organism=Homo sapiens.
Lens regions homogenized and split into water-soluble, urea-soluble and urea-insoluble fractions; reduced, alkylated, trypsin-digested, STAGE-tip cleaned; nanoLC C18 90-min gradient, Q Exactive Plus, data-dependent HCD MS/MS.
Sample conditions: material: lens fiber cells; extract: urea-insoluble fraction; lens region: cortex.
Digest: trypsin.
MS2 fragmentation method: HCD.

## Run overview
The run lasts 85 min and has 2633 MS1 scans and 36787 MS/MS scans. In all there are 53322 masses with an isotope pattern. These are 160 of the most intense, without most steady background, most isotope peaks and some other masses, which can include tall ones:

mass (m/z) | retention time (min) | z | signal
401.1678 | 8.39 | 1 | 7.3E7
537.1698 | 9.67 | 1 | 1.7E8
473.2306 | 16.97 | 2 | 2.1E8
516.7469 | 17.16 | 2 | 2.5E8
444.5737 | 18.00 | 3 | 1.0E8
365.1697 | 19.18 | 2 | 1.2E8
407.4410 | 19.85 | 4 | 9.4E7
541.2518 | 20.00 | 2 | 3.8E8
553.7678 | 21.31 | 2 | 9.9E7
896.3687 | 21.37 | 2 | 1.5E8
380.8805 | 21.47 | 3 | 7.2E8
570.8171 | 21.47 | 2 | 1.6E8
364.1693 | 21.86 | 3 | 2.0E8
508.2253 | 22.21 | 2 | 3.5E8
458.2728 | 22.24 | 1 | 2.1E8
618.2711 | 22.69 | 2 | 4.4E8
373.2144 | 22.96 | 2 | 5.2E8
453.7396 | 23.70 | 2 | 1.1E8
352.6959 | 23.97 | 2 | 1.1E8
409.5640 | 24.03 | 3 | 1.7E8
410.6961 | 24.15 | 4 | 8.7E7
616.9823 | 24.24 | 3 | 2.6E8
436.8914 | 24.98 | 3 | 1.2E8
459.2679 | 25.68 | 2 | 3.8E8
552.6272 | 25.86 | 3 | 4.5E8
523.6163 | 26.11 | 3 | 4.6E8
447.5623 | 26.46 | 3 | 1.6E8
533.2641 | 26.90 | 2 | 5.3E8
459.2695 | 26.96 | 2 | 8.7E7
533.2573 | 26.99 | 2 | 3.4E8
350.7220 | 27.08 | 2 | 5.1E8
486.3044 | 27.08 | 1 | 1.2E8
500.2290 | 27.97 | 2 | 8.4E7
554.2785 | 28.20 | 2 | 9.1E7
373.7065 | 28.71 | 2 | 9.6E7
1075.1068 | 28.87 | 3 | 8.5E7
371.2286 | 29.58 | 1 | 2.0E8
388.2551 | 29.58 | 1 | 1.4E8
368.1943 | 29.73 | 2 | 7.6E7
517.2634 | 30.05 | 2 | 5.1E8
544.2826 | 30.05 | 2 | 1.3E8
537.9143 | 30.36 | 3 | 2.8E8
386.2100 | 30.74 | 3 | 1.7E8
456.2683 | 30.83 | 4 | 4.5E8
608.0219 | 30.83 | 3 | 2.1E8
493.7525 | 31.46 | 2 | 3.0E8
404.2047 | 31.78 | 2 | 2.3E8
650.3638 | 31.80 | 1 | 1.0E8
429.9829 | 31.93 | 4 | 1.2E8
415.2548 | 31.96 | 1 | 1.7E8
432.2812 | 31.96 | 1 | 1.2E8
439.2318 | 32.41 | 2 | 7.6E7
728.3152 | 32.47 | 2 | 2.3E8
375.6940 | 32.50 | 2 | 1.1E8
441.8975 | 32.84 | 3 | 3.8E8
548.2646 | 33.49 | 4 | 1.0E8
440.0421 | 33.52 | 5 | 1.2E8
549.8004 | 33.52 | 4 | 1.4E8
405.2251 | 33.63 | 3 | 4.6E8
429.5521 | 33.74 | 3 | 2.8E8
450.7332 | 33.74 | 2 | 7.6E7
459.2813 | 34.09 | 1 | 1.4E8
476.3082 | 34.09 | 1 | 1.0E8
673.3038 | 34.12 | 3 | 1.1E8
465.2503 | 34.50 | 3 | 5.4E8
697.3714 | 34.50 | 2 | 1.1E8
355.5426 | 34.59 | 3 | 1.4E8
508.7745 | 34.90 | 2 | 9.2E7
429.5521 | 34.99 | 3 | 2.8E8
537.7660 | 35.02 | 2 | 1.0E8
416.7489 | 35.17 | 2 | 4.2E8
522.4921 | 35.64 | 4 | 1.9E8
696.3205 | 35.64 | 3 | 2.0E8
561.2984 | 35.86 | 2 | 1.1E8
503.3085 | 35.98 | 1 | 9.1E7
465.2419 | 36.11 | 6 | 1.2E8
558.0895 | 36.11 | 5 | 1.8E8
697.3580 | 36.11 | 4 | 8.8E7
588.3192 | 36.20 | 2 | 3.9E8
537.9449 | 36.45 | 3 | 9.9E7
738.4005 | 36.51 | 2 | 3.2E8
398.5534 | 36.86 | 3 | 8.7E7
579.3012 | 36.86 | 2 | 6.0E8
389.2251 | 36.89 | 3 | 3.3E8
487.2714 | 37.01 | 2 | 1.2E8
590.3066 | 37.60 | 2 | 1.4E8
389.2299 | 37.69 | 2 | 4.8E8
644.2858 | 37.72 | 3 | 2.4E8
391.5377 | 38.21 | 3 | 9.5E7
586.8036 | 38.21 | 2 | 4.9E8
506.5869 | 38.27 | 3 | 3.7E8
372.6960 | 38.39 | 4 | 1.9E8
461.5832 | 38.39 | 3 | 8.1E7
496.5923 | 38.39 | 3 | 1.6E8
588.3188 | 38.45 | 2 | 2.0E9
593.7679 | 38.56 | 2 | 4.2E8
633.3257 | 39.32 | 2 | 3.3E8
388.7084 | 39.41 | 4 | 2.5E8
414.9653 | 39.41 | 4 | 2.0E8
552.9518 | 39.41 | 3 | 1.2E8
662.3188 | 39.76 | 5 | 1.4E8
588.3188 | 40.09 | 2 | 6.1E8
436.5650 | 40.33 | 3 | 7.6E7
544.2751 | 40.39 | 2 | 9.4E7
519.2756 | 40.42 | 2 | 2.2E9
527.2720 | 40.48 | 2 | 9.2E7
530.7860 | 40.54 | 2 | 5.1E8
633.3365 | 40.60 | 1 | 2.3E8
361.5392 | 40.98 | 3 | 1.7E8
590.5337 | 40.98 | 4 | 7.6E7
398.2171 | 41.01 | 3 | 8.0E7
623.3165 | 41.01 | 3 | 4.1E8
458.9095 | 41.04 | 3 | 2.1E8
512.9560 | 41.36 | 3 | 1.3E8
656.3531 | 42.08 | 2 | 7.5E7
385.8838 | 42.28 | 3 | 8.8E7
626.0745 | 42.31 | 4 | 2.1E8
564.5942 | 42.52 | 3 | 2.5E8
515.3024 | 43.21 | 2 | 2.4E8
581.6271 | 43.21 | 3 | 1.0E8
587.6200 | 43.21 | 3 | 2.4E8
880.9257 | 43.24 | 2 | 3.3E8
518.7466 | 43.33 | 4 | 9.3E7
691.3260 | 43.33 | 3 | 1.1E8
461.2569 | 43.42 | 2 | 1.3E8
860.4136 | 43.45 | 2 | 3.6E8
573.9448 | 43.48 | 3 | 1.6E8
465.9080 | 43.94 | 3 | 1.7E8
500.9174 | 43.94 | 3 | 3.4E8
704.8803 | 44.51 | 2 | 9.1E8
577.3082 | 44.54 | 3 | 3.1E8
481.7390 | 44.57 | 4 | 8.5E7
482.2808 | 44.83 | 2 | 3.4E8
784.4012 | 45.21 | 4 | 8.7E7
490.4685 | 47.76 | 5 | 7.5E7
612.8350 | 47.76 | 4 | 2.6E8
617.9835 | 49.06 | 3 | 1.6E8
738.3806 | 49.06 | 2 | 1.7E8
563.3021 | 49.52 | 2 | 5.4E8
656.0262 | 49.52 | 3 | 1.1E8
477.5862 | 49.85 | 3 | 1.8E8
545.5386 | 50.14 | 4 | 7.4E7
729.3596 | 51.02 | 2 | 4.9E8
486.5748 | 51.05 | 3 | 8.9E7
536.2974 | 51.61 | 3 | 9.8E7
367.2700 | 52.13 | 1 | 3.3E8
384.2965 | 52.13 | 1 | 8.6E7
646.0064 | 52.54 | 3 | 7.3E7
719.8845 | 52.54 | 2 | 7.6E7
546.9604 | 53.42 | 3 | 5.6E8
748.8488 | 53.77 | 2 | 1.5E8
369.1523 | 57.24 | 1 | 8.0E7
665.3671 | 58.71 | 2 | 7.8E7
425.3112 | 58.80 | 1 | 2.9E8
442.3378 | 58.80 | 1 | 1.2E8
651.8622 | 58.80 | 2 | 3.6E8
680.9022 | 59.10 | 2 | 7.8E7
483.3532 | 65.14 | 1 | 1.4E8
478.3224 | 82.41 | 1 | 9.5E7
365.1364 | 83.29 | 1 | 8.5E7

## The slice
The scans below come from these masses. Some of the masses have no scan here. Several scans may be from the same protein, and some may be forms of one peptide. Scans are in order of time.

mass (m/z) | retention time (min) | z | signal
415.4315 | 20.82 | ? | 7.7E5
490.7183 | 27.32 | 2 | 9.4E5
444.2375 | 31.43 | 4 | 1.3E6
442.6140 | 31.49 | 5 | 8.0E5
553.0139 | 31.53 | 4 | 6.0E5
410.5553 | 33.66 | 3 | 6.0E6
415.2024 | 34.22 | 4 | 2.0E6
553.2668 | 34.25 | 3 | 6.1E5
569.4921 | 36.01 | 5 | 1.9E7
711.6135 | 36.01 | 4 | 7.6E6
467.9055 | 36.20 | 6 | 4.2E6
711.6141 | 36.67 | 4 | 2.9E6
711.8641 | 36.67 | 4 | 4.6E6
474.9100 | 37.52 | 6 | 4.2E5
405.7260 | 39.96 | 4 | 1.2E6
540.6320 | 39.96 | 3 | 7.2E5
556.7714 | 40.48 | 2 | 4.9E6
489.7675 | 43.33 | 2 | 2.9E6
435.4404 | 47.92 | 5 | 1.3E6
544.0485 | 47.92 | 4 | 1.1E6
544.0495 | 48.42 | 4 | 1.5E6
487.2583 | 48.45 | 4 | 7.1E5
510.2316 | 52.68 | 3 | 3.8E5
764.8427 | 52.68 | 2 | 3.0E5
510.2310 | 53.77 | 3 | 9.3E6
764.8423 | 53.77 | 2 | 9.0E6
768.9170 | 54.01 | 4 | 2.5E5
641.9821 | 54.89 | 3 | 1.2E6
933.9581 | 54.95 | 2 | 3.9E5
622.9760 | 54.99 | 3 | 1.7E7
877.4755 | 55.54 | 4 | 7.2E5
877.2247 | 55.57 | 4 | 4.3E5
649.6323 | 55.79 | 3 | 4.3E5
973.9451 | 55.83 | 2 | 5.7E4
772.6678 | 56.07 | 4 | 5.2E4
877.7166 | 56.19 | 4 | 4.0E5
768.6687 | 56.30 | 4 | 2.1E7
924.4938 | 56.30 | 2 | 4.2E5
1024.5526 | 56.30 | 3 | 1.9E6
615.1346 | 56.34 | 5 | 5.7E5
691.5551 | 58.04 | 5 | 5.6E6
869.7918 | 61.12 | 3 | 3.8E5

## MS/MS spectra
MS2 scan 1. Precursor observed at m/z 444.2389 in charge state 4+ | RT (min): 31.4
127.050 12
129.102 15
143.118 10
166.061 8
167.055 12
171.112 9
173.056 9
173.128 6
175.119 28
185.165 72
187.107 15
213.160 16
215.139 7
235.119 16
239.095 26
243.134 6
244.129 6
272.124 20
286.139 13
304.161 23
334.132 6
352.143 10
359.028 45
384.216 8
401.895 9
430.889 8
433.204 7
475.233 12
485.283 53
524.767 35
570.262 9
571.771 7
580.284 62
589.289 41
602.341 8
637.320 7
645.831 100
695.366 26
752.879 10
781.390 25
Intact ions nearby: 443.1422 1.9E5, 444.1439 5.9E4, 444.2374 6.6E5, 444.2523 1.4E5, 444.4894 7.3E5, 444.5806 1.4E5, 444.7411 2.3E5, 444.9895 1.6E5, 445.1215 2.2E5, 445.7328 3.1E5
Interpreted peaks: y1 = 175.119, y2 = 304.161, y3 = 433.204, y4 = 570.262, y7^2+ = 475.233, y8^2+ = 524.767, y9^2+ = 589.289, y10^2+ = 645.831, y10^3+ = 430.889, y11^2+ = 695.366, y12^2+ = 752.879, y13^2+ = 781.390, b2 = 213.160, y9-H2O^2+ = 580.284, y10-NH3^2+ = 637.320, a2 = 185.165, int LG-CO = 143.118, int LG = 171.112, int GD = 173.056, int IE-CO = 215.139, int IE = 243.134, int GDV = 272.124, int LGD = 286.139
Interpretation: VLGDVIEVH[Carbamidomethyl]GKHEER
Chance of being right: 40%
Could also be: VLGDVIEVHGK[Carbamidomethyl]HEER (prob. 30%)
These differ only in where the modification sits.

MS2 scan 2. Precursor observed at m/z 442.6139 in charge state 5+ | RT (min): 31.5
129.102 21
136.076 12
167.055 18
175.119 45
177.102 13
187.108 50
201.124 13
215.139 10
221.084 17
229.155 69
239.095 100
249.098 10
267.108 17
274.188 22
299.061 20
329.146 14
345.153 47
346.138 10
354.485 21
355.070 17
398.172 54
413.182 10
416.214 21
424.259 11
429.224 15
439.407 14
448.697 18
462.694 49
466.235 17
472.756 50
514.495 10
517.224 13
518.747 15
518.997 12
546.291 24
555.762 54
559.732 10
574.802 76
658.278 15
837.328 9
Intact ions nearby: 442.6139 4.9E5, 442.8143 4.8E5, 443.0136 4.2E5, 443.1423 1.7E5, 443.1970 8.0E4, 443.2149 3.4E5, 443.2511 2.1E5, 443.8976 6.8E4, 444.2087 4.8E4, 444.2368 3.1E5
Interpreted peaks: y1 = 175.119, y6^2+ = 416.214, y7^2+ = 472.756, y8^2+ = 546.291, y9^2+ = 574.802, y10^3+ = 429.224, b2 = 267.108, b6^2+ = 398.172, b7^2+ = 462.694, b8^3+ = 354.485, b9^2+ = 559.732, b2-H2O = 249.098
Interpretation: HEERQDEHGFISREFHR
Chance of being right: 99%
Could also be: nothing close

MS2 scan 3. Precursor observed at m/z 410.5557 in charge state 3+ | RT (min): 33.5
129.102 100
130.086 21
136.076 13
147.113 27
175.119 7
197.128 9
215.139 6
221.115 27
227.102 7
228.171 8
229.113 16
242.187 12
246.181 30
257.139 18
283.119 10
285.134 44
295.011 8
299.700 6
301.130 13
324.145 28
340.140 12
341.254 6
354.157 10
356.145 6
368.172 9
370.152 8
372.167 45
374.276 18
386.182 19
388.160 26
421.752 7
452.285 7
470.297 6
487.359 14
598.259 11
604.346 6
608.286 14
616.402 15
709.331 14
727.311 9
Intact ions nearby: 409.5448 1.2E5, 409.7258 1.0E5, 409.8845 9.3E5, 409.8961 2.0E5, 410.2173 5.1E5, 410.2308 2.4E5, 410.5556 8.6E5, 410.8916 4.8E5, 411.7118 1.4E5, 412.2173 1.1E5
Interpreted peaks: y1 = 147.113, y2 = 246.181, y3 = 374.276, y4 = 487.359, y5 = 616.402, y7^2+ = 421.752, b2 = 301.130, b3 = 388.160, y1-H2O = 129.102, y1-NH3 = 130.086, y2-H2O = 228.171, y5-H2O^2+ = 299.700, b2-H2O = 283.119, b3-H2O = 370.152, int LKV = 341.254, int PEE = 356.145, int ELKV = 470.297
Interpretation: H[Oxidation]FSPEELKVK
Chance of being right: 65%
Could also be: nothing close

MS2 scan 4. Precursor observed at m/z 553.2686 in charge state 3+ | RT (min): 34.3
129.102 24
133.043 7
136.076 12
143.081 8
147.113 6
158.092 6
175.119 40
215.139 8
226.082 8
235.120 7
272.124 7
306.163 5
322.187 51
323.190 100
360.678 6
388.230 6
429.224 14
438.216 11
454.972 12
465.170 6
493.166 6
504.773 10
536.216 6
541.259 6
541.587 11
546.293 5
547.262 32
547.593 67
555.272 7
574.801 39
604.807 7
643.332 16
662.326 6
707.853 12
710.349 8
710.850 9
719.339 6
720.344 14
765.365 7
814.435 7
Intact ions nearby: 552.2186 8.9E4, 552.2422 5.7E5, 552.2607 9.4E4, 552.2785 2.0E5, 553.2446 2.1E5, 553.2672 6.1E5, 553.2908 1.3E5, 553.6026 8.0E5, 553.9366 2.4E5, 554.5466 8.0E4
Against scan 2, this peptide measures about 551.25 Da lighter. The peaks in common include scan 2's y1, y8^2+, y9^2+ and y10^3+.
Interpreted peaks: y1 = 175.119, y8^2+ = 546.293, y9^2+ = 574.801, y10^2+ = 643.332, y10^3+ = 429.224, y11^2+ = 707.853, y12^2+ = 765.365, y1-NH3 = 158.092, b2-H2O = 226.082, b4-NH3 = 493.166, precursor-H2O^3+ = 547.262, precursor-NH3^3+ = 547.593
Interpretation: QDEHGFISREFHR
Chance of being right: 99%
Could also be: nothing close

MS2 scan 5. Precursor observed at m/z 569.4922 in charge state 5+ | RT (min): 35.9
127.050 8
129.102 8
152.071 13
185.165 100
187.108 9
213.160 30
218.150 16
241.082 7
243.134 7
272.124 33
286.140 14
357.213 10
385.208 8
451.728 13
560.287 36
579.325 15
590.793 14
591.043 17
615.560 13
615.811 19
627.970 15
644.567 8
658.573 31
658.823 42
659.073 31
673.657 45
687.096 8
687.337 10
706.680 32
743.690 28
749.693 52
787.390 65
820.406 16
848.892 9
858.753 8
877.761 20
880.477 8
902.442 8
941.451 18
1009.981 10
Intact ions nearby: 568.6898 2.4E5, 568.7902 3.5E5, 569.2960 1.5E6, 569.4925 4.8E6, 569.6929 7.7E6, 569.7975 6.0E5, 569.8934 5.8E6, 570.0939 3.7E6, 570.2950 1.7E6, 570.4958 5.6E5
Interpreted peaks: y5 = 579.325, y7 = 902.442, y7^2+ = 451.728, y13^2+ = 848.892, y15^2+ = 941.451, y15^3+ = 627.970, y16^2+ = 1009.981, y16^3+ = 673.657, y17^3+ = 706.680, y18^3+ = 749.693, y19^3+ = 787.390, y20^3+ = 820.406, y21^3+ = 858.753, y22^3+ = 877.761, b2 = 213.160, b4 = 385.208, a2 = 185.165, a4 = 357.213, int IE = 243.134, int GDV = 272.124, int LGD = 286.140
Interpretation: VLGDVIEVHGKHEERQDEH[Carbamidomethyl]GFISR
Chance of being right: 25%
Could also be: VLGDVIEVHGKHEERQDE[Carbamidomethyl]HGFISR (prob. 5%)
These differ only in where the modification sits.

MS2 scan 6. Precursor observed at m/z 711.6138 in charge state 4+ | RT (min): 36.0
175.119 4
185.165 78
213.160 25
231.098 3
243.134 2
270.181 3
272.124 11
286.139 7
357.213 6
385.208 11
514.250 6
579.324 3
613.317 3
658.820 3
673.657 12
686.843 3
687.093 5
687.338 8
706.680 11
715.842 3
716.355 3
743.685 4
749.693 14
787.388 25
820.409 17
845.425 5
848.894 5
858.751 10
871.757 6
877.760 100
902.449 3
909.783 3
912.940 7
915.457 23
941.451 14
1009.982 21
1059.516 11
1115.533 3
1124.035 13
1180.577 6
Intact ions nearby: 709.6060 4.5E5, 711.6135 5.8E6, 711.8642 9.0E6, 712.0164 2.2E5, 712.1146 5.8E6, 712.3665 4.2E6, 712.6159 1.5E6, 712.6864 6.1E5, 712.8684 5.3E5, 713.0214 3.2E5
Interpreted peaks: y1 = 175.119, y5 = 579.324, y7 = 902.449, y11^2+ = 715.842, y13^2+ = 848.894, y14^2+ = 912.940, y15^2+ = 941.451, y16^2+ = 1009.982, y16^3+ = 673.657, y17^2+ = 1059.516, y17^3+ = 706.680, y18^2+ = 1124.035, y18^3+ = 749.693, y19^2+ = 1180.577, y19^3+ = 787.388, y20^3+ = 820.409, y21^3+ = 858.751, y22^3+ = 877.760, y23^3+ = 915.457, y23^4+ = 686.843, b2 = 213.160, b3 = 270.181, b4 = 385.208, y18-NH3^2+ = 1115.533, a2 = 185.165, a4 = 357.213, int IE = 243.134, int GDV = 272.124, int LGD = 286.139, y23^4+ iso1 = 687.093, y23^4+ iso2 = 687.338
Interpretation: VLGDVIEVHGKHEERQDEH[Carbamidomethyl]GFISR
Chance of being right: 25%
Could also be: VLGDVIEVHGKH[Carbamidomethyl]EERQDEHGFISR (prob. 15%); VLGDVIEVHGKHEE[Carbamidomethyl]RQDEHGFISR (prob. 10%); VLGDVIEVHGKHEERQD[Carbamidomethyl]EHGFISR (prob. 10%)
These differ only in where the modification sits.

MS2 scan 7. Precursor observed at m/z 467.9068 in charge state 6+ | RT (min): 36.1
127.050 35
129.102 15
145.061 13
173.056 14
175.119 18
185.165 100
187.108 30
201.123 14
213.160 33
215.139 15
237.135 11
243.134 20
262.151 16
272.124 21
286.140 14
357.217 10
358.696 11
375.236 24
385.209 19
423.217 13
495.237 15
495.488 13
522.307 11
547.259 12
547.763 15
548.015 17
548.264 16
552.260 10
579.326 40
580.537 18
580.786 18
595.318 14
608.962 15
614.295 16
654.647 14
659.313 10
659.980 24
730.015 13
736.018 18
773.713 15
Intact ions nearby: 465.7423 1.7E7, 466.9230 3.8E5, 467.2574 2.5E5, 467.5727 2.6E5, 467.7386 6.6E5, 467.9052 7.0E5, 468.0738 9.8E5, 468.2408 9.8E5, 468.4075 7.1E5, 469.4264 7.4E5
Interpreted peaks: no assignments
Interpretation: unassigned

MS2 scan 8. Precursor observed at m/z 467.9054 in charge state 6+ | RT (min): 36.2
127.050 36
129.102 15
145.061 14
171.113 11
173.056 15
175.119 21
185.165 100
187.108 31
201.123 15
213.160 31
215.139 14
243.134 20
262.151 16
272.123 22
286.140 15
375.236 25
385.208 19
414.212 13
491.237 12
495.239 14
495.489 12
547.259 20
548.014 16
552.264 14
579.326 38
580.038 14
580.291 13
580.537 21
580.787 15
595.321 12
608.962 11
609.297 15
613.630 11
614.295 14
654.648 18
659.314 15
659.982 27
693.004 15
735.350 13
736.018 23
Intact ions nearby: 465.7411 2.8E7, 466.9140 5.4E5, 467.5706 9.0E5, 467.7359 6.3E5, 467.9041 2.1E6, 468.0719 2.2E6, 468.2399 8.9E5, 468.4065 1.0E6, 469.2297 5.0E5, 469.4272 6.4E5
Interpreted peaks: no assignments
Interpretation: unidentified

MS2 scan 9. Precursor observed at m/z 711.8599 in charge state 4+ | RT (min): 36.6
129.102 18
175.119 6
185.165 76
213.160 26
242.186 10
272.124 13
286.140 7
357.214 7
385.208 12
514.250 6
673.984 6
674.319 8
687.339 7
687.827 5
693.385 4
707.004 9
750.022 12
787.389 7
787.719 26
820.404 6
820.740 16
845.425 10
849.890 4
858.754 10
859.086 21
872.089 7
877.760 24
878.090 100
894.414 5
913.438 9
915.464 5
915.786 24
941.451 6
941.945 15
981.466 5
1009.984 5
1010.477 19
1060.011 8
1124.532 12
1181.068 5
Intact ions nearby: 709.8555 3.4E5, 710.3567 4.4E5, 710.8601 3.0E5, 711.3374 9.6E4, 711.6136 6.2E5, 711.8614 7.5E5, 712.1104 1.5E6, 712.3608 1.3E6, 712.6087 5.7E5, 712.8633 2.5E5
Interpreted peaks: y1 = 175.119, y7 = 845.425, y11^2+ = 687.339, y14^2+ = 913.438, y15^2+ = 941.945, y16^2+ = 1010.477, y16^3+ = 673.984, y17^2+ = 1060.011, y17^3+ = 707.004, y18^2+ = 1124.532, y18^3+ = 750.022, y19^2+ = 1181.068, y19^3+ = 787.719, y20^3+ = 820.740, y21^3+ = 859.086, y22^3+ = 878.090, y23^3+ = 915.786, b2 = 213.160, b4 = 385.208, a2 = 185.165, a3 = 242.186, a4 = 357.214, int GDV = 272.124, int LGD = 286.140, y16^3+ iso1 = 674.319
Interpretation: VLGDVIEVHGK[Carboxymethyl]HEERQDEHGFISR
Chance of being right: 70%
Could also be: nothing close

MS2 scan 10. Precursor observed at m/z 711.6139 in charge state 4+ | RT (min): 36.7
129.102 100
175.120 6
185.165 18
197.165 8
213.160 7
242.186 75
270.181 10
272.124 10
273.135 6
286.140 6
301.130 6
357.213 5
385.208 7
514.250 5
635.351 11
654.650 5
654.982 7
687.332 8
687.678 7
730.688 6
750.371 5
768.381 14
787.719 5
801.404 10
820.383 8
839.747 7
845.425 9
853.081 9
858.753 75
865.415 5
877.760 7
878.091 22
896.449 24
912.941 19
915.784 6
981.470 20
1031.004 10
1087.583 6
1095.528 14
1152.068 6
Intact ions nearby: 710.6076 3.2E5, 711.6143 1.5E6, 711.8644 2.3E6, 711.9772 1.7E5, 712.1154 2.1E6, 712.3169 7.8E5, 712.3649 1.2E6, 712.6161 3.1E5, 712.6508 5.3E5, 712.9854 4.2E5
Interpreted peaks: no assignments
Interpretation: unknown

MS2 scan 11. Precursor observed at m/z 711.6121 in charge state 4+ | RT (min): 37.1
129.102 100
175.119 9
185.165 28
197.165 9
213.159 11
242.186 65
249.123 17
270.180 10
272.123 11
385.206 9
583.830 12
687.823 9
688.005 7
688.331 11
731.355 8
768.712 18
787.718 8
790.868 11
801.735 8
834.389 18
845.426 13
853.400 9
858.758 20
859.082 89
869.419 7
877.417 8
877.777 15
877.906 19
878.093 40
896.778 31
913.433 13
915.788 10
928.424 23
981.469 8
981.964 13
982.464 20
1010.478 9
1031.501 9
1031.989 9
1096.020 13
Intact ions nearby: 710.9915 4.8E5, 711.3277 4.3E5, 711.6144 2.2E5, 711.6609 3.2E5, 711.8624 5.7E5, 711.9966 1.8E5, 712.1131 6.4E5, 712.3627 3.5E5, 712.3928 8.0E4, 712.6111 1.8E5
Interpreted peaks: y1 = 175.119, y7 = 845.426, y16^2+ = 981.469, y21^3+ = 858.758, b2 = 213.159, b3 = 270.180, b4 = 385.206, a2 = 185.165, a3 = 242.186, int GDV = 272.123, y16^2+ iso1 = 981.964, y16^2+ iso2 = 982.464
Interpretation: VLGDVIE[Carbamidomethyl]VHGKHEERQDEHGFISR
Chance of being right: 15%
Could also be: VLGDVIEVHGKH[Carbamidomethyl]EERQDEHGFISR (prob. 5%); VLGDVIEVH[Carbamidomethyl]GKHEERQDEHGFISR (prob. 5%)
These differ only in where the modification sits.

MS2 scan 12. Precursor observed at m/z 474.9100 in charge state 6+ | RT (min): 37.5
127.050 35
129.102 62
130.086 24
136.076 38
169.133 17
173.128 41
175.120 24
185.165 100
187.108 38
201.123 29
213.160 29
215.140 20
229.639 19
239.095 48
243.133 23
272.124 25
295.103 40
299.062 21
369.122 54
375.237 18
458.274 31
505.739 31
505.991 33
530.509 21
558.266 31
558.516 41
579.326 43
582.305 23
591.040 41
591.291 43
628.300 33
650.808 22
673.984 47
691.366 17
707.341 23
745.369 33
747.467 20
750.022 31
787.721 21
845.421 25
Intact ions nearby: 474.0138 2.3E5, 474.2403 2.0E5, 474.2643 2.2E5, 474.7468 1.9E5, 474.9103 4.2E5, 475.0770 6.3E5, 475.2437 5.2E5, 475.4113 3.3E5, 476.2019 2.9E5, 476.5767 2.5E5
Interpreted peaks: y1 = 175.120, y3 = 375.237, y5 = 579.326, y7 = 845.421, y15^3+ = 628.300, y16^3+ = 673.984, y18^3+ = 750.022, y19^3+ = 787.721, b2 = 213.160, a2 = 185.165, int GDV = 272.124
Interpretation: VLGDVIEVHGK[Carboxymethyl]HEERQDEHGFISR
Chance of being right: 30%
Could also be: nothing close

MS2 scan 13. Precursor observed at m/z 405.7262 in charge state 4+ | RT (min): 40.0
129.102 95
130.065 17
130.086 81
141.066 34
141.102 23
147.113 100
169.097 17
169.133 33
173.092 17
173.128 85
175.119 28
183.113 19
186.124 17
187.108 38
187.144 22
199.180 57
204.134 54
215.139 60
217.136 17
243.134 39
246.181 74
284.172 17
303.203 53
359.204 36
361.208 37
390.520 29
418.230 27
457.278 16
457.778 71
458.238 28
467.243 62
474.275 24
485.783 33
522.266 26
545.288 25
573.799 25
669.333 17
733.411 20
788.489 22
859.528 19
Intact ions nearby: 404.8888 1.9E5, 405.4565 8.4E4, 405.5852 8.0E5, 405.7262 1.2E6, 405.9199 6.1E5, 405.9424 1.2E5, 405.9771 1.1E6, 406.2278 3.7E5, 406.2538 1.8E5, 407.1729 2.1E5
Interpreted peaks: y1 = 147.113, y2 = 246.181, y3 = 361.208, b7^2+ = 467.243, b9^2+ = 573.799, y1-H2O = 129.102, y1-NH3 = 130.086, b7-H2O^2+ = 458.238
Interpretation: [Carbamidomethyl]-LEKDRFSVNLDVK
Chance of being right: 35%
Could also be: LEK[Carbamidomethyl]DRFSVNLDVK (prob. 25%); LEKD[Carbamidomethyl]RFSVNLDVK (prob. 10%)
These differ only in where the modification sits.

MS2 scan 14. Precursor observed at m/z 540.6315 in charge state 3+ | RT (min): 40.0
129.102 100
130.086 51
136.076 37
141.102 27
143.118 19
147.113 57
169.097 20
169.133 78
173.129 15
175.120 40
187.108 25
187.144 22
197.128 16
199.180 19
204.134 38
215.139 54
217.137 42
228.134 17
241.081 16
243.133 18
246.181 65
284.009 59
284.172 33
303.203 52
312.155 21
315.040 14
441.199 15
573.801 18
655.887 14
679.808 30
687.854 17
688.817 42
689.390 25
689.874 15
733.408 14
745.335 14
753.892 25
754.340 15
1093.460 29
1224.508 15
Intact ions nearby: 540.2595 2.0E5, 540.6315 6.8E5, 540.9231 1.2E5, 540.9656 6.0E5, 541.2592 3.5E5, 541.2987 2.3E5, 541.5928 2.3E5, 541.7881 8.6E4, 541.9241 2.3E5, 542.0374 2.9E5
Interpreted peaks: y1 = 147.113, y2 = 246.181, y11^2+ = 689.390, y12^2+ = 753.892, b2 = 243.133, b9^2+ = 573.801, b11^2+ = 687.854, y1-H2O = 129.102, y1-NH3 = 130.086, a2 = 215.139
Interpretation: LEK[Carbamidomethyl]DRFSVNLDVK
Chance of being right: 25%
Could also be: LEKD[Carbamidomethyl]RFSVNLDVK (prob. 10%)
These differ only in where the modification sits.

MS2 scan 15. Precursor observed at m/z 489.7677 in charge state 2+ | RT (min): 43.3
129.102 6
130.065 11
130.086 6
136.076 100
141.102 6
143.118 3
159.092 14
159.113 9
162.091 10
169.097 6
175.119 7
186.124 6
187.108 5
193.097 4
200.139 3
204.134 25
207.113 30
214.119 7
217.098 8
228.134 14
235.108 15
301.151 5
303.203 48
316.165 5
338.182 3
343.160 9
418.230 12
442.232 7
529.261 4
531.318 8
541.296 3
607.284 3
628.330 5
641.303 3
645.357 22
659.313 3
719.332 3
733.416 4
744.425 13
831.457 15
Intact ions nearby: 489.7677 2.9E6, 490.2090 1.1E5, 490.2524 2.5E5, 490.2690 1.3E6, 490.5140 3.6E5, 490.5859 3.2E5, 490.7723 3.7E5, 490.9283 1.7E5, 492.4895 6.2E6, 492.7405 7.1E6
Interpreted peaks: no assignments
Interpretation: none found

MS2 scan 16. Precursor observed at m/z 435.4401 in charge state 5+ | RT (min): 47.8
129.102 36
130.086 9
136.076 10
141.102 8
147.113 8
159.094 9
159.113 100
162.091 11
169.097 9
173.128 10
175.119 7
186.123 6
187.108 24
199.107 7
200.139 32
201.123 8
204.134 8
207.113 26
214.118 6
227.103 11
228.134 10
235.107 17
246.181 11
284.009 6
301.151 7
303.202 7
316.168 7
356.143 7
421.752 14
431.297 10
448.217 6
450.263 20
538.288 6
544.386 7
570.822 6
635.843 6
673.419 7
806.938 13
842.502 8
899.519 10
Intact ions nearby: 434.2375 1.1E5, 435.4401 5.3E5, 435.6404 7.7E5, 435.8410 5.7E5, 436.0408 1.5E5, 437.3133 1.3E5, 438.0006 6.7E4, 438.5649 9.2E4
Interpreted peaks: y1 = 147.113, y2 = 246.181, y3 = 431.297, y4 = 544.386, y5 = 673.419, y7 = 899.519, y7^2+ = 450.263, y10^2+ = 635.843, y13^2+ = 806.938, b2 = 235.107, b4 = 448.217, y1-H2O = 129.102, y1-NH3 = 130.086, b3-H2O = 316.168, a2 = 207.113, int SVN = 301.151, int PEE = 356.143
Interpretation: FSVNLDVKHFSPEELK[Carbamidomethyl]VK
Chance of being right: 60%
Could also be: FSVNLDVKHFSPEELKVK[Carbamidomethyl] (prob. 10%)
These differ only in where the modification sits.

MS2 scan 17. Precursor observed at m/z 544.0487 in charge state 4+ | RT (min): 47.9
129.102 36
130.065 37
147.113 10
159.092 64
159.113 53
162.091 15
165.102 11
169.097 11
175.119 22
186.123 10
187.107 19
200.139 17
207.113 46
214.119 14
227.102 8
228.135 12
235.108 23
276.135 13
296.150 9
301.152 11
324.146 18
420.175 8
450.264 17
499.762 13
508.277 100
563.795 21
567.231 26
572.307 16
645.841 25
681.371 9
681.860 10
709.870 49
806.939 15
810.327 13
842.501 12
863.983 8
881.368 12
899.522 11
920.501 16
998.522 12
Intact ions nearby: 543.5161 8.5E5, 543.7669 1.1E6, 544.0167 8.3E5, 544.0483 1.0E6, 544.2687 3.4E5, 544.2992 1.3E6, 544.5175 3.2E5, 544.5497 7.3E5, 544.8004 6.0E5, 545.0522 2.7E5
Interpreted peaks: y1 = 147.113, y7 = 899.522, y7^2+ = 450.264, y13^2+ = 806.939, y15^2+ = 920.501, b2 = 235.108, y1-H2O = 129.102, a2 = 207.113
Interpretation: FSVNLDVKHFSPEELK[Carbamidomethyl]VK
Chance of being right: 20%
Could also be: FSVNLDVKHFSPE[Carbamidomethyl]ELKVK (prob. 10%); FSVNLDVKHFSPEE[Carbamidomethyl]LKVK (prob. 10%)
These differ only in where the modification sits.

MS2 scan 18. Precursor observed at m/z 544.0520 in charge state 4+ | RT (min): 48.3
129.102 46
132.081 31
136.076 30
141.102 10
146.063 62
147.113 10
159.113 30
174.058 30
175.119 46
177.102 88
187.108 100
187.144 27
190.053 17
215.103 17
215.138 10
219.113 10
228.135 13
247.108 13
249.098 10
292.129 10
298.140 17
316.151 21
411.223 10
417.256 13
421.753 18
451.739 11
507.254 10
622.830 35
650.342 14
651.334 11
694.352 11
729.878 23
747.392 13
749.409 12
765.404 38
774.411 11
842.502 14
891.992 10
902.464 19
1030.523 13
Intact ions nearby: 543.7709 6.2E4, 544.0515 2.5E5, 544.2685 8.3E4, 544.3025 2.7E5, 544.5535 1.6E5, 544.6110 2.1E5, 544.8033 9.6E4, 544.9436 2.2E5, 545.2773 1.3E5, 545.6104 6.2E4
Interpreted peaks: y1 = 147.113, y7 = 842.502, y7^2+ = 421.753, y15^2+ = 891.992, b2 = 292.129, b10^2+ = 622.830, y1-H2O = 129.102, a1 = 177.102
Interpretation: [Carbamidomethyl]-FSVNLDVKHFSPEELKVK
Chance of being right: 35%
Could also be: nothing close

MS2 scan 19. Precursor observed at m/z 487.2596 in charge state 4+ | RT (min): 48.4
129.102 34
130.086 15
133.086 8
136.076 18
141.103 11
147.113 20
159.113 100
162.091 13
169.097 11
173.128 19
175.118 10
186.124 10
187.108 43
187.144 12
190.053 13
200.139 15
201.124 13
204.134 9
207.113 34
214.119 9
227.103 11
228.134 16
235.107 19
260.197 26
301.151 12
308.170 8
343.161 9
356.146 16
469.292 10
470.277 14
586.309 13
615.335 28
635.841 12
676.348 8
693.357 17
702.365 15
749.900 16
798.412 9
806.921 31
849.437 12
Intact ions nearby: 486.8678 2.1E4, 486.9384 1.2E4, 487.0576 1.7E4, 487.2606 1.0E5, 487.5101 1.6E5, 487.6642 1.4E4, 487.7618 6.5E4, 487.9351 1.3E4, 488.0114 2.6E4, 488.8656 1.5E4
Interpreted peaks: y1 = 147.113, y2 = 260.197, y5 = 615.335, y5^2+ = 308.170, y6 = 702.365, y7 = 849.437, y9^2+ = 586.309, y10^2+ = 635.841, y11^2+ = 693.357, y12^2+ = 749.900, y13^2+ = 806.921, b2 = 235.107, y1-H2O = 129.102, y1-NH3 = 130.086, y13-NH3^2+ = 798.412, a2 = 207.113, int SVN = 301.151, int NLD = 343.161, int PEE = 356.146
Interpretation: FSVNLDVKH[Carbamidomethyl]FSPEELK
Chance of being right: 45%
Could also be: FSVNLDVK[Carbamidomethyl]HFSPEELK (prob. 30%)
These differ only in where the modification sits.

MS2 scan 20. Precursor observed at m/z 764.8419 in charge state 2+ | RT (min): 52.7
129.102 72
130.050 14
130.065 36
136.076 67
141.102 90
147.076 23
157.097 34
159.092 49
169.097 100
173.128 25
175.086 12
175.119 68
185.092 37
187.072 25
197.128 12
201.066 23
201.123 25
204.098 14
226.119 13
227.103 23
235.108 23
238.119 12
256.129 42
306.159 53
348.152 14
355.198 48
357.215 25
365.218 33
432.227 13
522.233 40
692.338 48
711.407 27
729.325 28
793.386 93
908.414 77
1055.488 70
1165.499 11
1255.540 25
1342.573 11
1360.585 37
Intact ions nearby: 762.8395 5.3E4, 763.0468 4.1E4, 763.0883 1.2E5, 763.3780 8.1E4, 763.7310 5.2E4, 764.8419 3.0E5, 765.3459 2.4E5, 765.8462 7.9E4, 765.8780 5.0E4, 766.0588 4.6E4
Interpreted peaks: y1 = 175.119, y2 = 306.159, y4 = 522.233, y6 = 692.338, y7 = 793.386, y8 = 908.414, y9 = 1055.488, y11 = 1360.585, y12^2+ = 729.325, b2 = 169.097, b3 = 256.129, y10-H2O = 1255.540, y11-H2O = 1342.573, b3-H2O = 238.119, a2 = 141.102, int PS-CO = 157.097, int LS-CO = 173.128, int PS = 185.092, int LS = 201.123, immonium W = 159.092
Interpretation: APSW[Dioxidation]FDTGLSEMR
Chance of being right: 90%
Could also be: nothing close

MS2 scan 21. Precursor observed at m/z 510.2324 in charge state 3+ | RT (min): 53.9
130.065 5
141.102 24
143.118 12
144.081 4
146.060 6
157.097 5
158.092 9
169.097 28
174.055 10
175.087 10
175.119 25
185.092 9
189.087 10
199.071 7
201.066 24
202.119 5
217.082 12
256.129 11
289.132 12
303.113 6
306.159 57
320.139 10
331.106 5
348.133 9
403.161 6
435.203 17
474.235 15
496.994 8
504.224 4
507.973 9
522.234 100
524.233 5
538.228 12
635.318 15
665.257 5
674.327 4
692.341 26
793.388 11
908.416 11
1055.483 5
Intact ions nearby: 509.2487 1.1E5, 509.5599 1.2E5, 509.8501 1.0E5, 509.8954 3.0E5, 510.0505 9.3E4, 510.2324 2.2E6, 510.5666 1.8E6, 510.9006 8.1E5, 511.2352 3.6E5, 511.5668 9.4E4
Same neutral mass as scan 20, at another charge. Shared peaks include scan 20's b3, y1, y2, y4, y6, y7, y8 and y9.
Interpreted peaks: y1 = 175.119, y2 = 306.159, y3 = 435.203, y4 = 522.234, y5 = 635.318, y6 = 692.341, y7 = 793.388, y8 = 908.416, y9 = 1055.483, b2 = 169.097, b3 = 256.129, y1-NH3 = 158.092, y2-NH3 = 289.132, y6-H2O = 674.327, a2 = 141.102, precursor-H2O^3+ = 504.224, int PS-CO = 157.097, int PS = 185.092, int DT-CO = 189.087, int DT-H2O = 199.071, int DT = 217.082, int PSW[Dioxidation] = 403.161, int PSW[Dioxidation]FD = 665.257
Interpretation: APSW[Dioxidation]FDTGLSEMR
Chance of being right: 90%
Could also be: nothing close

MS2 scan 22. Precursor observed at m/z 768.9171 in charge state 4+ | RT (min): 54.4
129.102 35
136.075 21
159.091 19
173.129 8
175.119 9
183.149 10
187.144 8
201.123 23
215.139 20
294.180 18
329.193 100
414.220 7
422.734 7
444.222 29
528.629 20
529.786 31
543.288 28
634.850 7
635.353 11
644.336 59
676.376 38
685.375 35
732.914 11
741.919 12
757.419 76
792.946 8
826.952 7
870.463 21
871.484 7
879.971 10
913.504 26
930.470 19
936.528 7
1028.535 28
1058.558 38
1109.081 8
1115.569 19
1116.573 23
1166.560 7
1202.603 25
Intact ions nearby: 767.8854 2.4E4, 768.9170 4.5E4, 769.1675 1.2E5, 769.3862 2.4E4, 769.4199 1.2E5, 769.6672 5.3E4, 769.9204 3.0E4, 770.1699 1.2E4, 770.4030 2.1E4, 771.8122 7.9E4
Interpreted peaks: y1 = 175.119, y3 = 329.193, y4 = 444.222, y5 = 543.288, y6 = 644.336, y7 = 757.419, y9 = 913.504, y10 = 1028.535, y11 = 1115.569, y12 = 1202.603, b7^2+ = 422.734, b9 = 1058.558, b9^2+ = 529.786, b11^2+ = 634.850, b12^2+ = 685.375, b13^2+ = 741.919, b14^3+ = 528.629, b21^2+ = 1109.081, b7-NH3^2+ = 414.220, b12-H2O^2+ = 676.376, b13-H2O^2+ = 732.914, b15-H2O^2+ = 826.952, b16-H2O^2+ = 870.463, int SL-CO = 173.129, int LT-CO = 187.144, int SL = 201.123, int LT = 215.139, immonium Y = 136.075, b11^2+ iso1 = 635.353, y11 iso1 = 1116.573
Interpretation: KYRIPADVDPLTITSSLSSDGVLTVN[Deamidated]GPR
Chance of being right: 99%
Could also be: nothing close

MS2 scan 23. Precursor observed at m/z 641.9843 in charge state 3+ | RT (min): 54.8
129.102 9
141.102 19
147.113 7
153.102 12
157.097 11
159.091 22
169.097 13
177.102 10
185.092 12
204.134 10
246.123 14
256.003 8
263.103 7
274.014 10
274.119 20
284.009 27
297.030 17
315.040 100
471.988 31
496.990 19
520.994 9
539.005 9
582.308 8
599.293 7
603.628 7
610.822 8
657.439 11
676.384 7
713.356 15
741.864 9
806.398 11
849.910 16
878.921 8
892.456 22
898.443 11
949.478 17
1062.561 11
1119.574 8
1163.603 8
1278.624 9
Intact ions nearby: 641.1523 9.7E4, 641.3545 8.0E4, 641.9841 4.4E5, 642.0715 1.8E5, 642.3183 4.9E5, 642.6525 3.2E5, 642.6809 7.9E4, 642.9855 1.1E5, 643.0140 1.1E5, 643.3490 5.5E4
Interpreted peaks: no assignments
Interpretation: no peptide assigned

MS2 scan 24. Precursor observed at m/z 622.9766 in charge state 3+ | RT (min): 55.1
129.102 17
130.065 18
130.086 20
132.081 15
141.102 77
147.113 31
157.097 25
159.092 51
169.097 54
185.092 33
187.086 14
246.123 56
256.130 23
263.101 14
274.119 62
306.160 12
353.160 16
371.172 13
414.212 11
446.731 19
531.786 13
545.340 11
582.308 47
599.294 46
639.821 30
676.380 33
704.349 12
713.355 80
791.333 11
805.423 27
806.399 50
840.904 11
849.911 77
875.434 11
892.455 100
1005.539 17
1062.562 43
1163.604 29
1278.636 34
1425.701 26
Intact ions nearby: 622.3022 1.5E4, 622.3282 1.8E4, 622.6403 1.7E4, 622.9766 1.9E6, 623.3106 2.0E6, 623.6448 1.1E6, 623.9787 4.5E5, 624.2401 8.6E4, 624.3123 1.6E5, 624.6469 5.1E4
Interpreted peaks: y1 = 147.113, y4 = 545.340, y5 = 676.380, y6 = 805.423, y7 = 892.455, y7^2+ = 446.731, y8 = 1005.539, y9 = 1062.562, y9^2+ = 531.786, y10 = 1163.604, y10^2+ = 582.308, y11 = 1278.636, y11^2+ = 639.821, y12 = 1425.701, y12^2+ = 713.355, y13^2+ = 806.399, y14^2+ = 849.911, y15^3+ = 599.294, b2 = 169.097, b3 = 256.130, y1-H2O = 129.102, y1-NH3 = 130.086, y7-NH3 = 875.434, y12-H2O^2+ = 704.349, y14-H2O^2+ = 840.904, a2 = 141.102, int PS-CO = 157.097, int PS = 185.092, int SW-CO = 246.123, int FD = 263.101, int SW = 274.119, int PSW-H2O = 353.160, int PSW = 371.172, immonium W = 159.092
Interpretation: APSWFDTGLSEMRLEK
Chance of being right: 99%
Could also be: nothing close

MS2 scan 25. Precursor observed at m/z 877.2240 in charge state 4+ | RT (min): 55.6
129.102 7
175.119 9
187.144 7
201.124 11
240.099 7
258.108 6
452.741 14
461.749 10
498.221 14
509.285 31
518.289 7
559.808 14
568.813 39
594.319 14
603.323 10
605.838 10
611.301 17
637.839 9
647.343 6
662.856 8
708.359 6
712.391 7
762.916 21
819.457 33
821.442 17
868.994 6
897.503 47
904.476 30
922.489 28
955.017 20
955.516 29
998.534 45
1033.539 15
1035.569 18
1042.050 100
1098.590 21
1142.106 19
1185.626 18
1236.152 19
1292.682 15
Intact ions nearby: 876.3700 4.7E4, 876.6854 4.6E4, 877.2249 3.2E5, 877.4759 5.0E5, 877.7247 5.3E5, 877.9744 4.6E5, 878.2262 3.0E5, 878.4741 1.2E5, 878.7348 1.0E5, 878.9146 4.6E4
Interpreted peaks: y1 = 175.119, y11^2+ = 605.838, y12^2+ = 662.856, y13^2+ = 712.391, y14^2+ = 762.916, y15^2+ = 819.457, y16^2+ = 868.994, y17^2+ = 897.503, y18^2+ = 955.017, y19^2+ = 998.534, y20^2+ = 1042.050, y21^2+ = 1098.590, y22^2+ = 1142.106, y23^2+ = 1185.626, y24^2+ = 1236.152, y25^2+ = 1292.682, b6 = 611.301, b7 = 708.359, b8 = 821.442, b9 = 922.489, b10 = 1035.569, y10-NH3^2+ = 568.813, y20-NH3^2+ = 1033.539, b9-H2O = 904.476, int SL = 201.124, int PADVD = 498.221, y18^2+ iso1 = 955.516
Interpretation: IPADVDPLTITSSLSSDGVLTVNGPRKQVSGPER
Chance of being right: 90%
Could also be: PIADVDPLTITSSLSSDGVLTVNGPRKQVSGPER (prob. 10%)
Two adjacent residues could be the other way round.

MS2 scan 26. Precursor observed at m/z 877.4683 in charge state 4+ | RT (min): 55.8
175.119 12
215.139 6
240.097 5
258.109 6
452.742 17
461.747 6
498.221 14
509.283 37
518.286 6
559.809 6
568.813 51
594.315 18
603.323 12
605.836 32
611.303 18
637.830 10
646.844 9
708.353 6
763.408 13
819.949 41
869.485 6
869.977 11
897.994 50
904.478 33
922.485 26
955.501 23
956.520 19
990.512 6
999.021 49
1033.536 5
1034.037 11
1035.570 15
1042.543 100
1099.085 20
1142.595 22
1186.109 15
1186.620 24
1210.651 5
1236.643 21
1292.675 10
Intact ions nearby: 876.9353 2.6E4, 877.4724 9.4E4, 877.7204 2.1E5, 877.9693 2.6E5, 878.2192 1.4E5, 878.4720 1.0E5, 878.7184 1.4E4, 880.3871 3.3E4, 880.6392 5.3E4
Compared with scan 25, this peptide measures about 0.98 Da heavier. The peaks in common include scan 25's b6, b7, b9, b10, y1 and y11^2+. Moved by the same mass, divided by the ion's charge: that scan's y14^2+ to 763.408, y15^2+ to 819.949, y16^2+ to 869.485, y17^2+ to 897.994, y18^2+ to 955.501.
Interpreted peaks: y1 = 175.119, y11 = 1210.651, y11^2+ = 605.836, y14^2+ = 763.408, y14^3+ = 509.283, y15^2+ = 819.949, y16^2+ = 869.485, y17^2+ = 897.994, y18^2+ = 955.501, y19^2+ = 999.021, y20^2+ = 1042.543, y21^2+ = 1099.085, y22^2+ = 1142.595, y23^2+ = 1186.109, y24^2+ = 1236.643, b6 = 611.303, b7 = 708.353, b9 = 922.485, b10 = 1035.570, y10-NH3^2+ = 568.813, y19-NH3^2+ = 990.512, y20-H2O^2+ = 1033.536, y20-NH3^2+ = 1034.037, b9-H2O = 904.478, b13-H2O = 1292.675, int LT = 215.139, int PADVD = 498.221, y23^2+ iso1 = 1186.620
Interpretation: IPADVDPLTITSSLSSDGVLTVN[Deamidated]GPRKQVSGPER
Chance of being right: 80%
Could also be: nothing close

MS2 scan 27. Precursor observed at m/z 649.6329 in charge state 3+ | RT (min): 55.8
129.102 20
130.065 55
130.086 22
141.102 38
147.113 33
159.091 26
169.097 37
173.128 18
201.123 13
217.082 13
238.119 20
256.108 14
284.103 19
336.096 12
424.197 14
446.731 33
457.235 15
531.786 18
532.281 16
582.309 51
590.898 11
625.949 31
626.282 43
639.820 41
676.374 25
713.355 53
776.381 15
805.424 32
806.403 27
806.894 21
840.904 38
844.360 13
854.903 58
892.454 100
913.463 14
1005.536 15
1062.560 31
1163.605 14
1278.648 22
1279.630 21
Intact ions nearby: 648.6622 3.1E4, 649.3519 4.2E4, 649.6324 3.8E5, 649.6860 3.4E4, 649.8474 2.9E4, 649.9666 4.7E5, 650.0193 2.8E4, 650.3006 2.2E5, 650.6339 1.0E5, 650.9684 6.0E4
Relative to scan 24, the neutral mass is about 79.97 Da heavier. Recurring here: scan 24's y9, y9^2+, y10, y10^2+, y11, y11^2+, y12^2+ and y13^2+. Shifted by that mass, divided by the ion's charge: that scan's b3 to 336.096, y15^3+ to 625.949.
Interpreted peaks: y1 = 147.113, y5 = 676.374, y6 = 805.424, y7 = 892.454, y7^2+ = 446.731, y8 = 1005.536, y9 = 1062.560, y9^2+ = 531.786, y10 = 1163.605, y10^2+ = 582.309, y11 = 1278.648, y11^2+ = 639.820, y12^2+ = 713.355, y13^2+ = 806.403, y15^3+ = 625.949, b2 = 169.097, b3 = 336.096, y1-H2O = 129.102, y1-NH3 = 130.086, y14-H3PO4^2+ = 840.904, b3-H3PO4 = 238.119, b4-H3PO4 = 424.197, b8-H3PO4 = 844.360, a2 = 141.102, int LS-CO = 173.128, int LS = 201.123, int DT = 217.082, immonium W = 159.091, y15^3+ iso1 = 626.282
Interpretation: APS[Phospho]WFDTGLSEMRLEK
Chance of being right: 99%
Could also be: nothing close

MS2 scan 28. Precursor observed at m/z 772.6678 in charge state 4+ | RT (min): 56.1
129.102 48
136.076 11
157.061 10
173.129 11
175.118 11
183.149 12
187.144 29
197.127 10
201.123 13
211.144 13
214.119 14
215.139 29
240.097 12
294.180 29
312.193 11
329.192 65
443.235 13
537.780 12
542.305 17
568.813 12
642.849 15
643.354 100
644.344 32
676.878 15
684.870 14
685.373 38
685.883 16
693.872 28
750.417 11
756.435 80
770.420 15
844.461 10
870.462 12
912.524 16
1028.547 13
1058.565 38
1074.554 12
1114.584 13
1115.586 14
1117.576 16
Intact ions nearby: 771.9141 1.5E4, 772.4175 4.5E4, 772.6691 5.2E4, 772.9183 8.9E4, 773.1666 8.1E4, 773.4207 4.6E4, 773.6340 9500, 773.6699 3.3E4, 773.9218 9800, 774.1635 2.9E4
Interpreted peaks: y1 = 175.118, y3 = 329.192, y4 = 443.235, y5 = 542.305, y6 = 643.354, y7 = 756.435, y9 = 912.524, y11 = 1114.584, b7 = 844.461, b9 = 1058.565, b11^2+ = 642.849, int SL-CO = 173.129, int IP-CO = 183.149, int LT-CO = 187.144, int LT-H2O = 197.127, int SL = 201.123, int IP = 211.144, int VN = 214.119, int LT = 215.139, immonium Y = 136.076, y11 iso1 = 1115.586
Interpretation: KYRIPADVDP[Oxidation]LTITSSLSSDGVLTVNGPR
Chance of being right: 15%
Could also be: KYRIP[Oxidation]ADVDPLTITSSLSSDGVLTVNGPR (prob. 10%)
These differ only in where the modification sits.

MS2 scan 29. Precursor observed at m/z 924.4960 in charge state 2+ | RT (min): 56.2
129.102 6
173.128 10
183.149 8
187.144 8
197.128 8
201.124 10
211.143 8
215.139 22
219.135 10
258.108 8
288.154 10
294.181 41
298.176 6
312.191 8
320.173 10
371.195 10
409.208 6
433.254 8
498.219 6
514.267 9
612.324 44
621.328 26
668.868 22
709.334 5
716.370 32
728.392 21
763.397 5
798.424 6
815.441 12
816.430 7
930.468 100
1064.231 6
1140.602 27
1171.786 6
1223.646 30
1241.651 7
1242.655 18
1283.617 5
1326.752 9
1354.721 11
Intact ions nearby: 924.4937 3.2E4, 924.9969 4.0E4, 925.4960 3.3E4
Interpreted peaks: y2 = 219.135, b2 = 320.173, b3 = 433.254, b6 = 716.370, b7 = 815.441, b8 = 930.468, b9^2+ = 514.267, b10 = 1140.602, b11 = 1241.651, b11^2+ = 621.328, b12 = 1354.721, b13^2+ = 728.392, y2-H2O = 201.124, y3-H2O = 288.154, b7-NH3 = 798.424, b11-H2O = 1223.646, b11-H2O^2+ = 612.324, b12-H2O^2+ = 668.868, b14-NH3^2+ = 763.397, int IP-CO = 183.149, int LT-CO = 187.144, int LT-H2O = 197.128, int IP = 211.143, int LT = 215.139, int PLT-H2O = 294.181, int PLT = 312.191, int PADVD = 498.219
Interpretation: YRIPADVDPLTITSSLS
Chance of being right: 99%
Could also be: nothing close

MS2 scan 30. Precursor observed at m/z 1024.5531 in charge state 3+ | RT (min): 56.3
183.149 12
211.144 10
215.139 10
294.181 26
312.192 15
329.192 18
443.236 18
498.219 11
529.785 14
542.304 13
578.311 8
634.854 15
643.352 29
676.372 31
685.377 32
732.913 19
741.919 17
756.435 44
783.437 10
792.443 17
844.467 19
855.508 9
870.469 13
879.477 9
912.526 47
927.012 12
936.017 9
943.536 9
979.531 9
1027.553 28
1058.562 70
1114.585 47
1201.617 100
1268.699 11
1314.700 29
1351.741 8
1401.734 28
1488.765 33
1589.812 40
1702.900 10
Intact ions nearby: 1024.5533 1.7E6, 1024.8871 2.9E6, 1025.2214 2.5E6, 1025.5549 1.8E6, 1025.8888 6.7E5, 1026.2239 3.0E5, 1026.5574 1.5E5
Compared with scan 22, this peptide measures about 1.00 Da lighter. Recurring here: that scan's b9, b9^2+, b11^2+, b12^2+, b13^2+ and y3. Moved by the same mass: scan 22's y10 to 1027.553, y11 to 1114.585, y12 to 1201.617.
Interpreted peaks: y3 = 329.192, y4 = 443.236, y5 = 542.304, y6 = 643.352, y7 = 756.435, y8 = 855.508, y9 = 912.526, y10 = 1027.553, y11 = 1114.585, y12 = 1201.617, y13 = 1314.700, y14 = 1401.734, y15 = 1488.765, y16 = 1589.812, y17 = 1702.900, b7 = 844.467, b8 = 943.536, b9 = 1058.562, b9^2+ = 529.785, b10^2+ = 578.311, b11 = 1268.699, b11^2+ = 634.854, b12^2+ = 685.377, b13^2+ = 741.919, b14^2+ = 792.443, b16^2+ = 879.477, b17^2+ = 936.017, b18^2+ = 979.531, b12-H2O = 1351.741, b12-H2O^2+ = 676.372, b13-H2O^2+ = 732.913, b14-H2O^2+ = 783.437, b16-H2O^2+ = 870.469, b17-H2O^2+ = 927.012, int IP-CO = 183.149, int IP = 211.144, int LT = 215.139, int PLT-H2O = 294.181, int PLT = 312.192, int PADVD = 498.219
Interpretation: KYRIPADVDPLTITSSLSSDGVLTVNGPR
Chance of being right: 99%
Could also be: nothing close

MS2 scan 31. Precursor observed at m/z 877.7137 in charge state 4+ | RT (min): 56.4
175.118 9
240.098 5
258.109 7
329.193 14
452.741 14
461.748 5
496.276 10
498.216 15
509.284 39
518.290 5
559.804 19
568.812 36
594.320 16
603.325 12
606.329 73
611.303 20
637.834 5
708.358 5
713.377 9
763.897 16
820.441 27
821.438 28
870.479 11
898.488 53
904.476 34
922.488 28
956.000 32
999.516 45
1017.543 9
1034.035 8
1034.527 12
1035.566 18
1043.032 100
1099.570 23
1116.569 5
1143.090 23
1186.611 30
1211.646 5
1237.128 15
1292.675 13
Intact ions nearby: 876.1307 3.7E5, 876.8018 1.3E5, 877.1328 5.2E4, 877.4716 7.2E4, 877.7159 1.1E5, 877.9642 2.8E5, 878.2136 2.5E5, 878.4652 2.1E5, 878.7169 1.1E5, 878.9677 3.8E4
Compared with scan 25, the neutral mass is about 1.96 Da heavier. Recurring here: scan 25's b6, b7, b8, b9, b10 and y1. Shifted by that mass, divided by the ion's charge: that scan's y13^2+ to 713.377, y14^2+ to 763.897, y15^2+ to 820.441, y17^2+ to 898.488, y18^2+ to 956.000.
Interpreted peaks: y1 = 175.118, y11 = 1211.646, y11^2+ = 606.329, y13^2+ = 713.377, y14^2+ = 763.897, y15^2+ = 820.441, y17^2+ = 898.488, y18^2+ = 956.000, y19^2+ = 999.516, y20^2+ = 1043.032, y21^2+ = 1099.570, y22^2+ = 1143.090, y23^2+ = 1186.611, y24^2+ = 1237.128, b5 = 496.276, b6 = 611.303, b7 = 708.358, b8 = 821.438, b9 = 922.488, b10 = 1035.566, b30^3+ = 1017.543, y10-H2O^2+ = 568.812, y20-H2O^2+ = 1034.035, y20-NH3^2+ = 1034.527, b9-H2O = 904.476, b13-H2O = 1292.675, int PADVD = 498.216
Interpretation: IPADVDPLTITSSLSSDGVLTVN[Deamidated]GPRKQ[Deamidated]VSGPER
Chance of being right: 75%
Could also be: PIADVDPLTITSSLSSDGVLTVN[Deamidated]GPRKQ[Deamidated]VSGPER (prob. 20%)
Two adjacent residues could be the other way round.

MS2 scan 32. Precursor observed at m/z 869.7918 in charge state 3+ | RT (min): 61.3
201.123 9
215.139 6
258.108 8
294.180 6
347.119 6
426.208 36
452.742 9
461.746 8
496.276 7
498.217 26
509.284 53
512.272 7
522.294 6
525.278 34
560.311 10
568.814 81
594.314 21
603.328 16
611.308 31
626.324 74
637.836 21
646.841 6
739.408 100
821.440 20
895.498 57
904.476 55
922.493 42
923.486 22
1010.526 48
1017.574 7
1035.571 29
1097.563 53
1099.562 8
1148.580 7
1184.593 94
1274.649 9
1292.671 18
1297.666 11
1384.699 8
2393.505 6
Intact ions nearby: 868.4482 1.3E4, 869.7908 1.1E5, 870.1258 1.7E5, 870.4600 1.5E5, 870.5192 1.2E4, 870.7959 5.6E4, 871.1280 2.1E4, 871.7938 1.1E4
Against scan 25, the neutral mass is about 898.51 Da lighter. Recurring here: that scan's b6, b8, b9 and b10.
Interpreted peaks: y4 = 426.208, y5 = 525.278, y6 = 626.324, y7 = 739.408, y9 = 895.498, y10 = 1010.526, y11 = 1097.563, y12 = 1184.593, y13 = 1297.666, y14 = 1384.699, b5 = 496.276, b6 = 611.308, b8 = 821.440, b9 = 922.493, b10 = 1035.571, b9-H2O = 904.476, b13-H2O = 1292.671, int SL = 201.123, int LT = 215.139, int SSDG = 347.119, int PADVD = 498.217
Interpretation: IPADVDPLTITSSLSSDGVLTVN[Ammonia-loss]GPR
Chance of being right: 70%
Could also be: nothing close

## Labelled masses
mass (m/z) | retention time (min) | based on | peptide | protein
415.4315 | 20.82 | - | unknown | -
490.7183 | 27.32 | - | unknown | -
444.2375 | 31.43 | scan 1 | VLGDVIEVH[Carbamidomethyl]GKHEER (only a guess) | CRYAB, if the peptide is right
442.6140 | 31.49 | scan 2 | HEERQDEHGFISREFHR | CRYAB
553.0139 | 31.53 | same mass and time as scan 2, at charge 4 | HEERQDEHGFISREFHR | CRYAB
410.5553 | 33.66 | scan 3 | H[Oxidation]FSPEELKVK (uncertain) | CRYAB, if the peptide is right
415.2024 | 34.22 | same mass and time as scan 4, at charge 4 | QDEHGFISREFHR | CRYAB
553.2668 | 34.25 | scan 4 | QDEHGFISREFHR | CRYAB
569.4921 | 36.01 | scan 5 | VLGDVIEVHGKHEERQDEH[Carbamidomethyl]GFISR (only a guess) | CRYAB, if the peptide is right
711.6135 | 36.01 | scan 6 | VLGDVIEVHGKHEERQDEH[Carbamidomethyl]GFISR (only a guess) | CRYAB, if the peptide is right
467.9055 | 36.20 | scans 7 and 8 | unknown | -
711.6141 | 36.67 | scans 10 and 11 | VLGDVIE[Carbamidomethyl]VHGKHEERQDEHGFISR (only a guess) | CRYAB, if the peptide is right
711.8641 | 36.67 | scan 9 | VLGDVIEVHGK[Carboxymethyl]HEERQDEHGFISR (uncertain) | CRYAB, if the peptide is right
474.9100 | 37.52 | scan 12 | VLGDVIEVHGK[Carboxymethyl]HEERQDEHGFISR (only a guess) | CRYAB, if the peptide is right
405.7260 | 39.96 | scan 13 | [Carbamidomethyl]-LEKDRFSVNLDVK (only a guess) | CRYAB, if the peptide is right
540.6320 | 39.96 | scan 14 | LEK[Carbamidomethyl]DRFSVNLDVK (only a guess) | CRYAB, if the peptide is right
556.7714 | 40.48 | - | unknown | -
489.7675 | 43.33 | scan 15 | unknown | -
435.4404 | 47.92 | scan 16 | FSVNLDVKHFSPEELK[Carbamidomethyl]VK (uncertain) | CRYAB, if the peptide is right
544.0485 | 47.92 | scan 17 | FSVNLDVKHFSPEELK[Carbamidomethyl]VK (only a guess) | CRYAB, if the peptide is right
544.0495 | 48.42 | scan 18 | [Carbamidomethyl]-FSVNLDVKHFSPEELKVK (only a guess) | CRYAB, if the peptide is right
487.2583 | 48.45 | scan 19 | FSVNLDVKH[Carbamidomethyl]FSPEELK (only a guess) | CRYAB, if the peptide is right
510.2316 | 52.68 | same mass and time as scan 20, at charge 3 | APSW[Dioxidation]FDTGLSEMR | CRYAB
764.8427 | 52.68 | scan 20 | APSW[Dioxidation]FDTGLSEMR | CRYAB
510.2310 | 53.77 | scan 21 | APSW[Dioxidation]FDTGLSEMR | CRYAB
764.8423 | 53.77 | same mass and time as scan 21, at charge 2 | APSW[Dioxidation]FDTGLSEMR | CRYAB
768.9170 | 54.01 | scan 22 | KYRIPADVDPLTITSSLSSDGVLTVN[Deamidated]GPR | CRYAB
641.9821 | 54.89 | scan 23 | unknown | -
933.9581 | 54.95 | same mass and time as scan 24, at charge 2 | APSWFDTGLSEMRLEK | CRYAB
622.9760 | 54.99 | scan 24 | APSWFDTGLSEMRLEK | CRYAB
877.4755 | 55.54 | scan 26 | IPADVDPLTITSSLSSDGVLTVN[Deamidated]GPRKQVSGPER (uncertain) | CRYAB, if the peptide is right
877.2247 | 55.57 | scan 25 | IPADVDPLTITSSLSSDGVLTVNGPRKQVSGPER | CRYAB
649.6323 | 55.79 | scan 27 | APS[Phospho]WFDTGLSEMRLEK | CRYAB
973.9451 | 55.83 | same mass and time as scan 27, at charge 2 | APS[Phospho]WFDTGLSEMRLEK | CRYAB
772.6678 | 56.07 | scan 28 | KYRIPADVDP[Oxidation]LTITSSLSSDGVLTVNGPR (only a guess) | CRYAB, if the peptide is right
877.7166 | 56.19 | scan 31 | IPADVDPLTITSSLSSDGVLTVN[Deamidated]GPRKQ[Deamidated]VSGPER (uncertain) | CRYAB, if the peptide is right
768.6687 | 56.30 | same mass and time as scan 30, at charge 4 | KYRIPADVDPLTITSSLSSDGVLTVNGPR | CRYAB
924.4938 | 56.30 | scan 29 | YRIPADVDPLTITSSLS | CRYAB
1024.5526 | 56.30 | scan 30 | KYRIPADVDPLTITSSLSSDGVLTVNGPR | CRYAB
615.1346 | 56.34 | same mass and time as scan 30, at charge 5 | KYRIPADVDPLTITSSLSSDGVLTVNGPR | CRYAB
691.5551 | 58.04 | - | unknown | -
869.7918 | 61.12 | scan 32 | IPADVDPLTITSSLSSDGVLTVN[Ammonia-loss]GPR (uncertain) | CRYAB, if the peptide is right

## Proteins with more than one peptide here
- Scans 2, 4, 20, 21, 22, 24, 25, 27, 29 and 30: 7 peptides of Alpha-crystallin B chain (CRYAB, P02511). These scans cover residues 57-72 and 104-157 of its 175 residues. Scans 1, 3, 5, 6, 9, 11, 12, 13, 14, 16, 17, 18, 19, 26, 28, 31 and 32 may belong here too.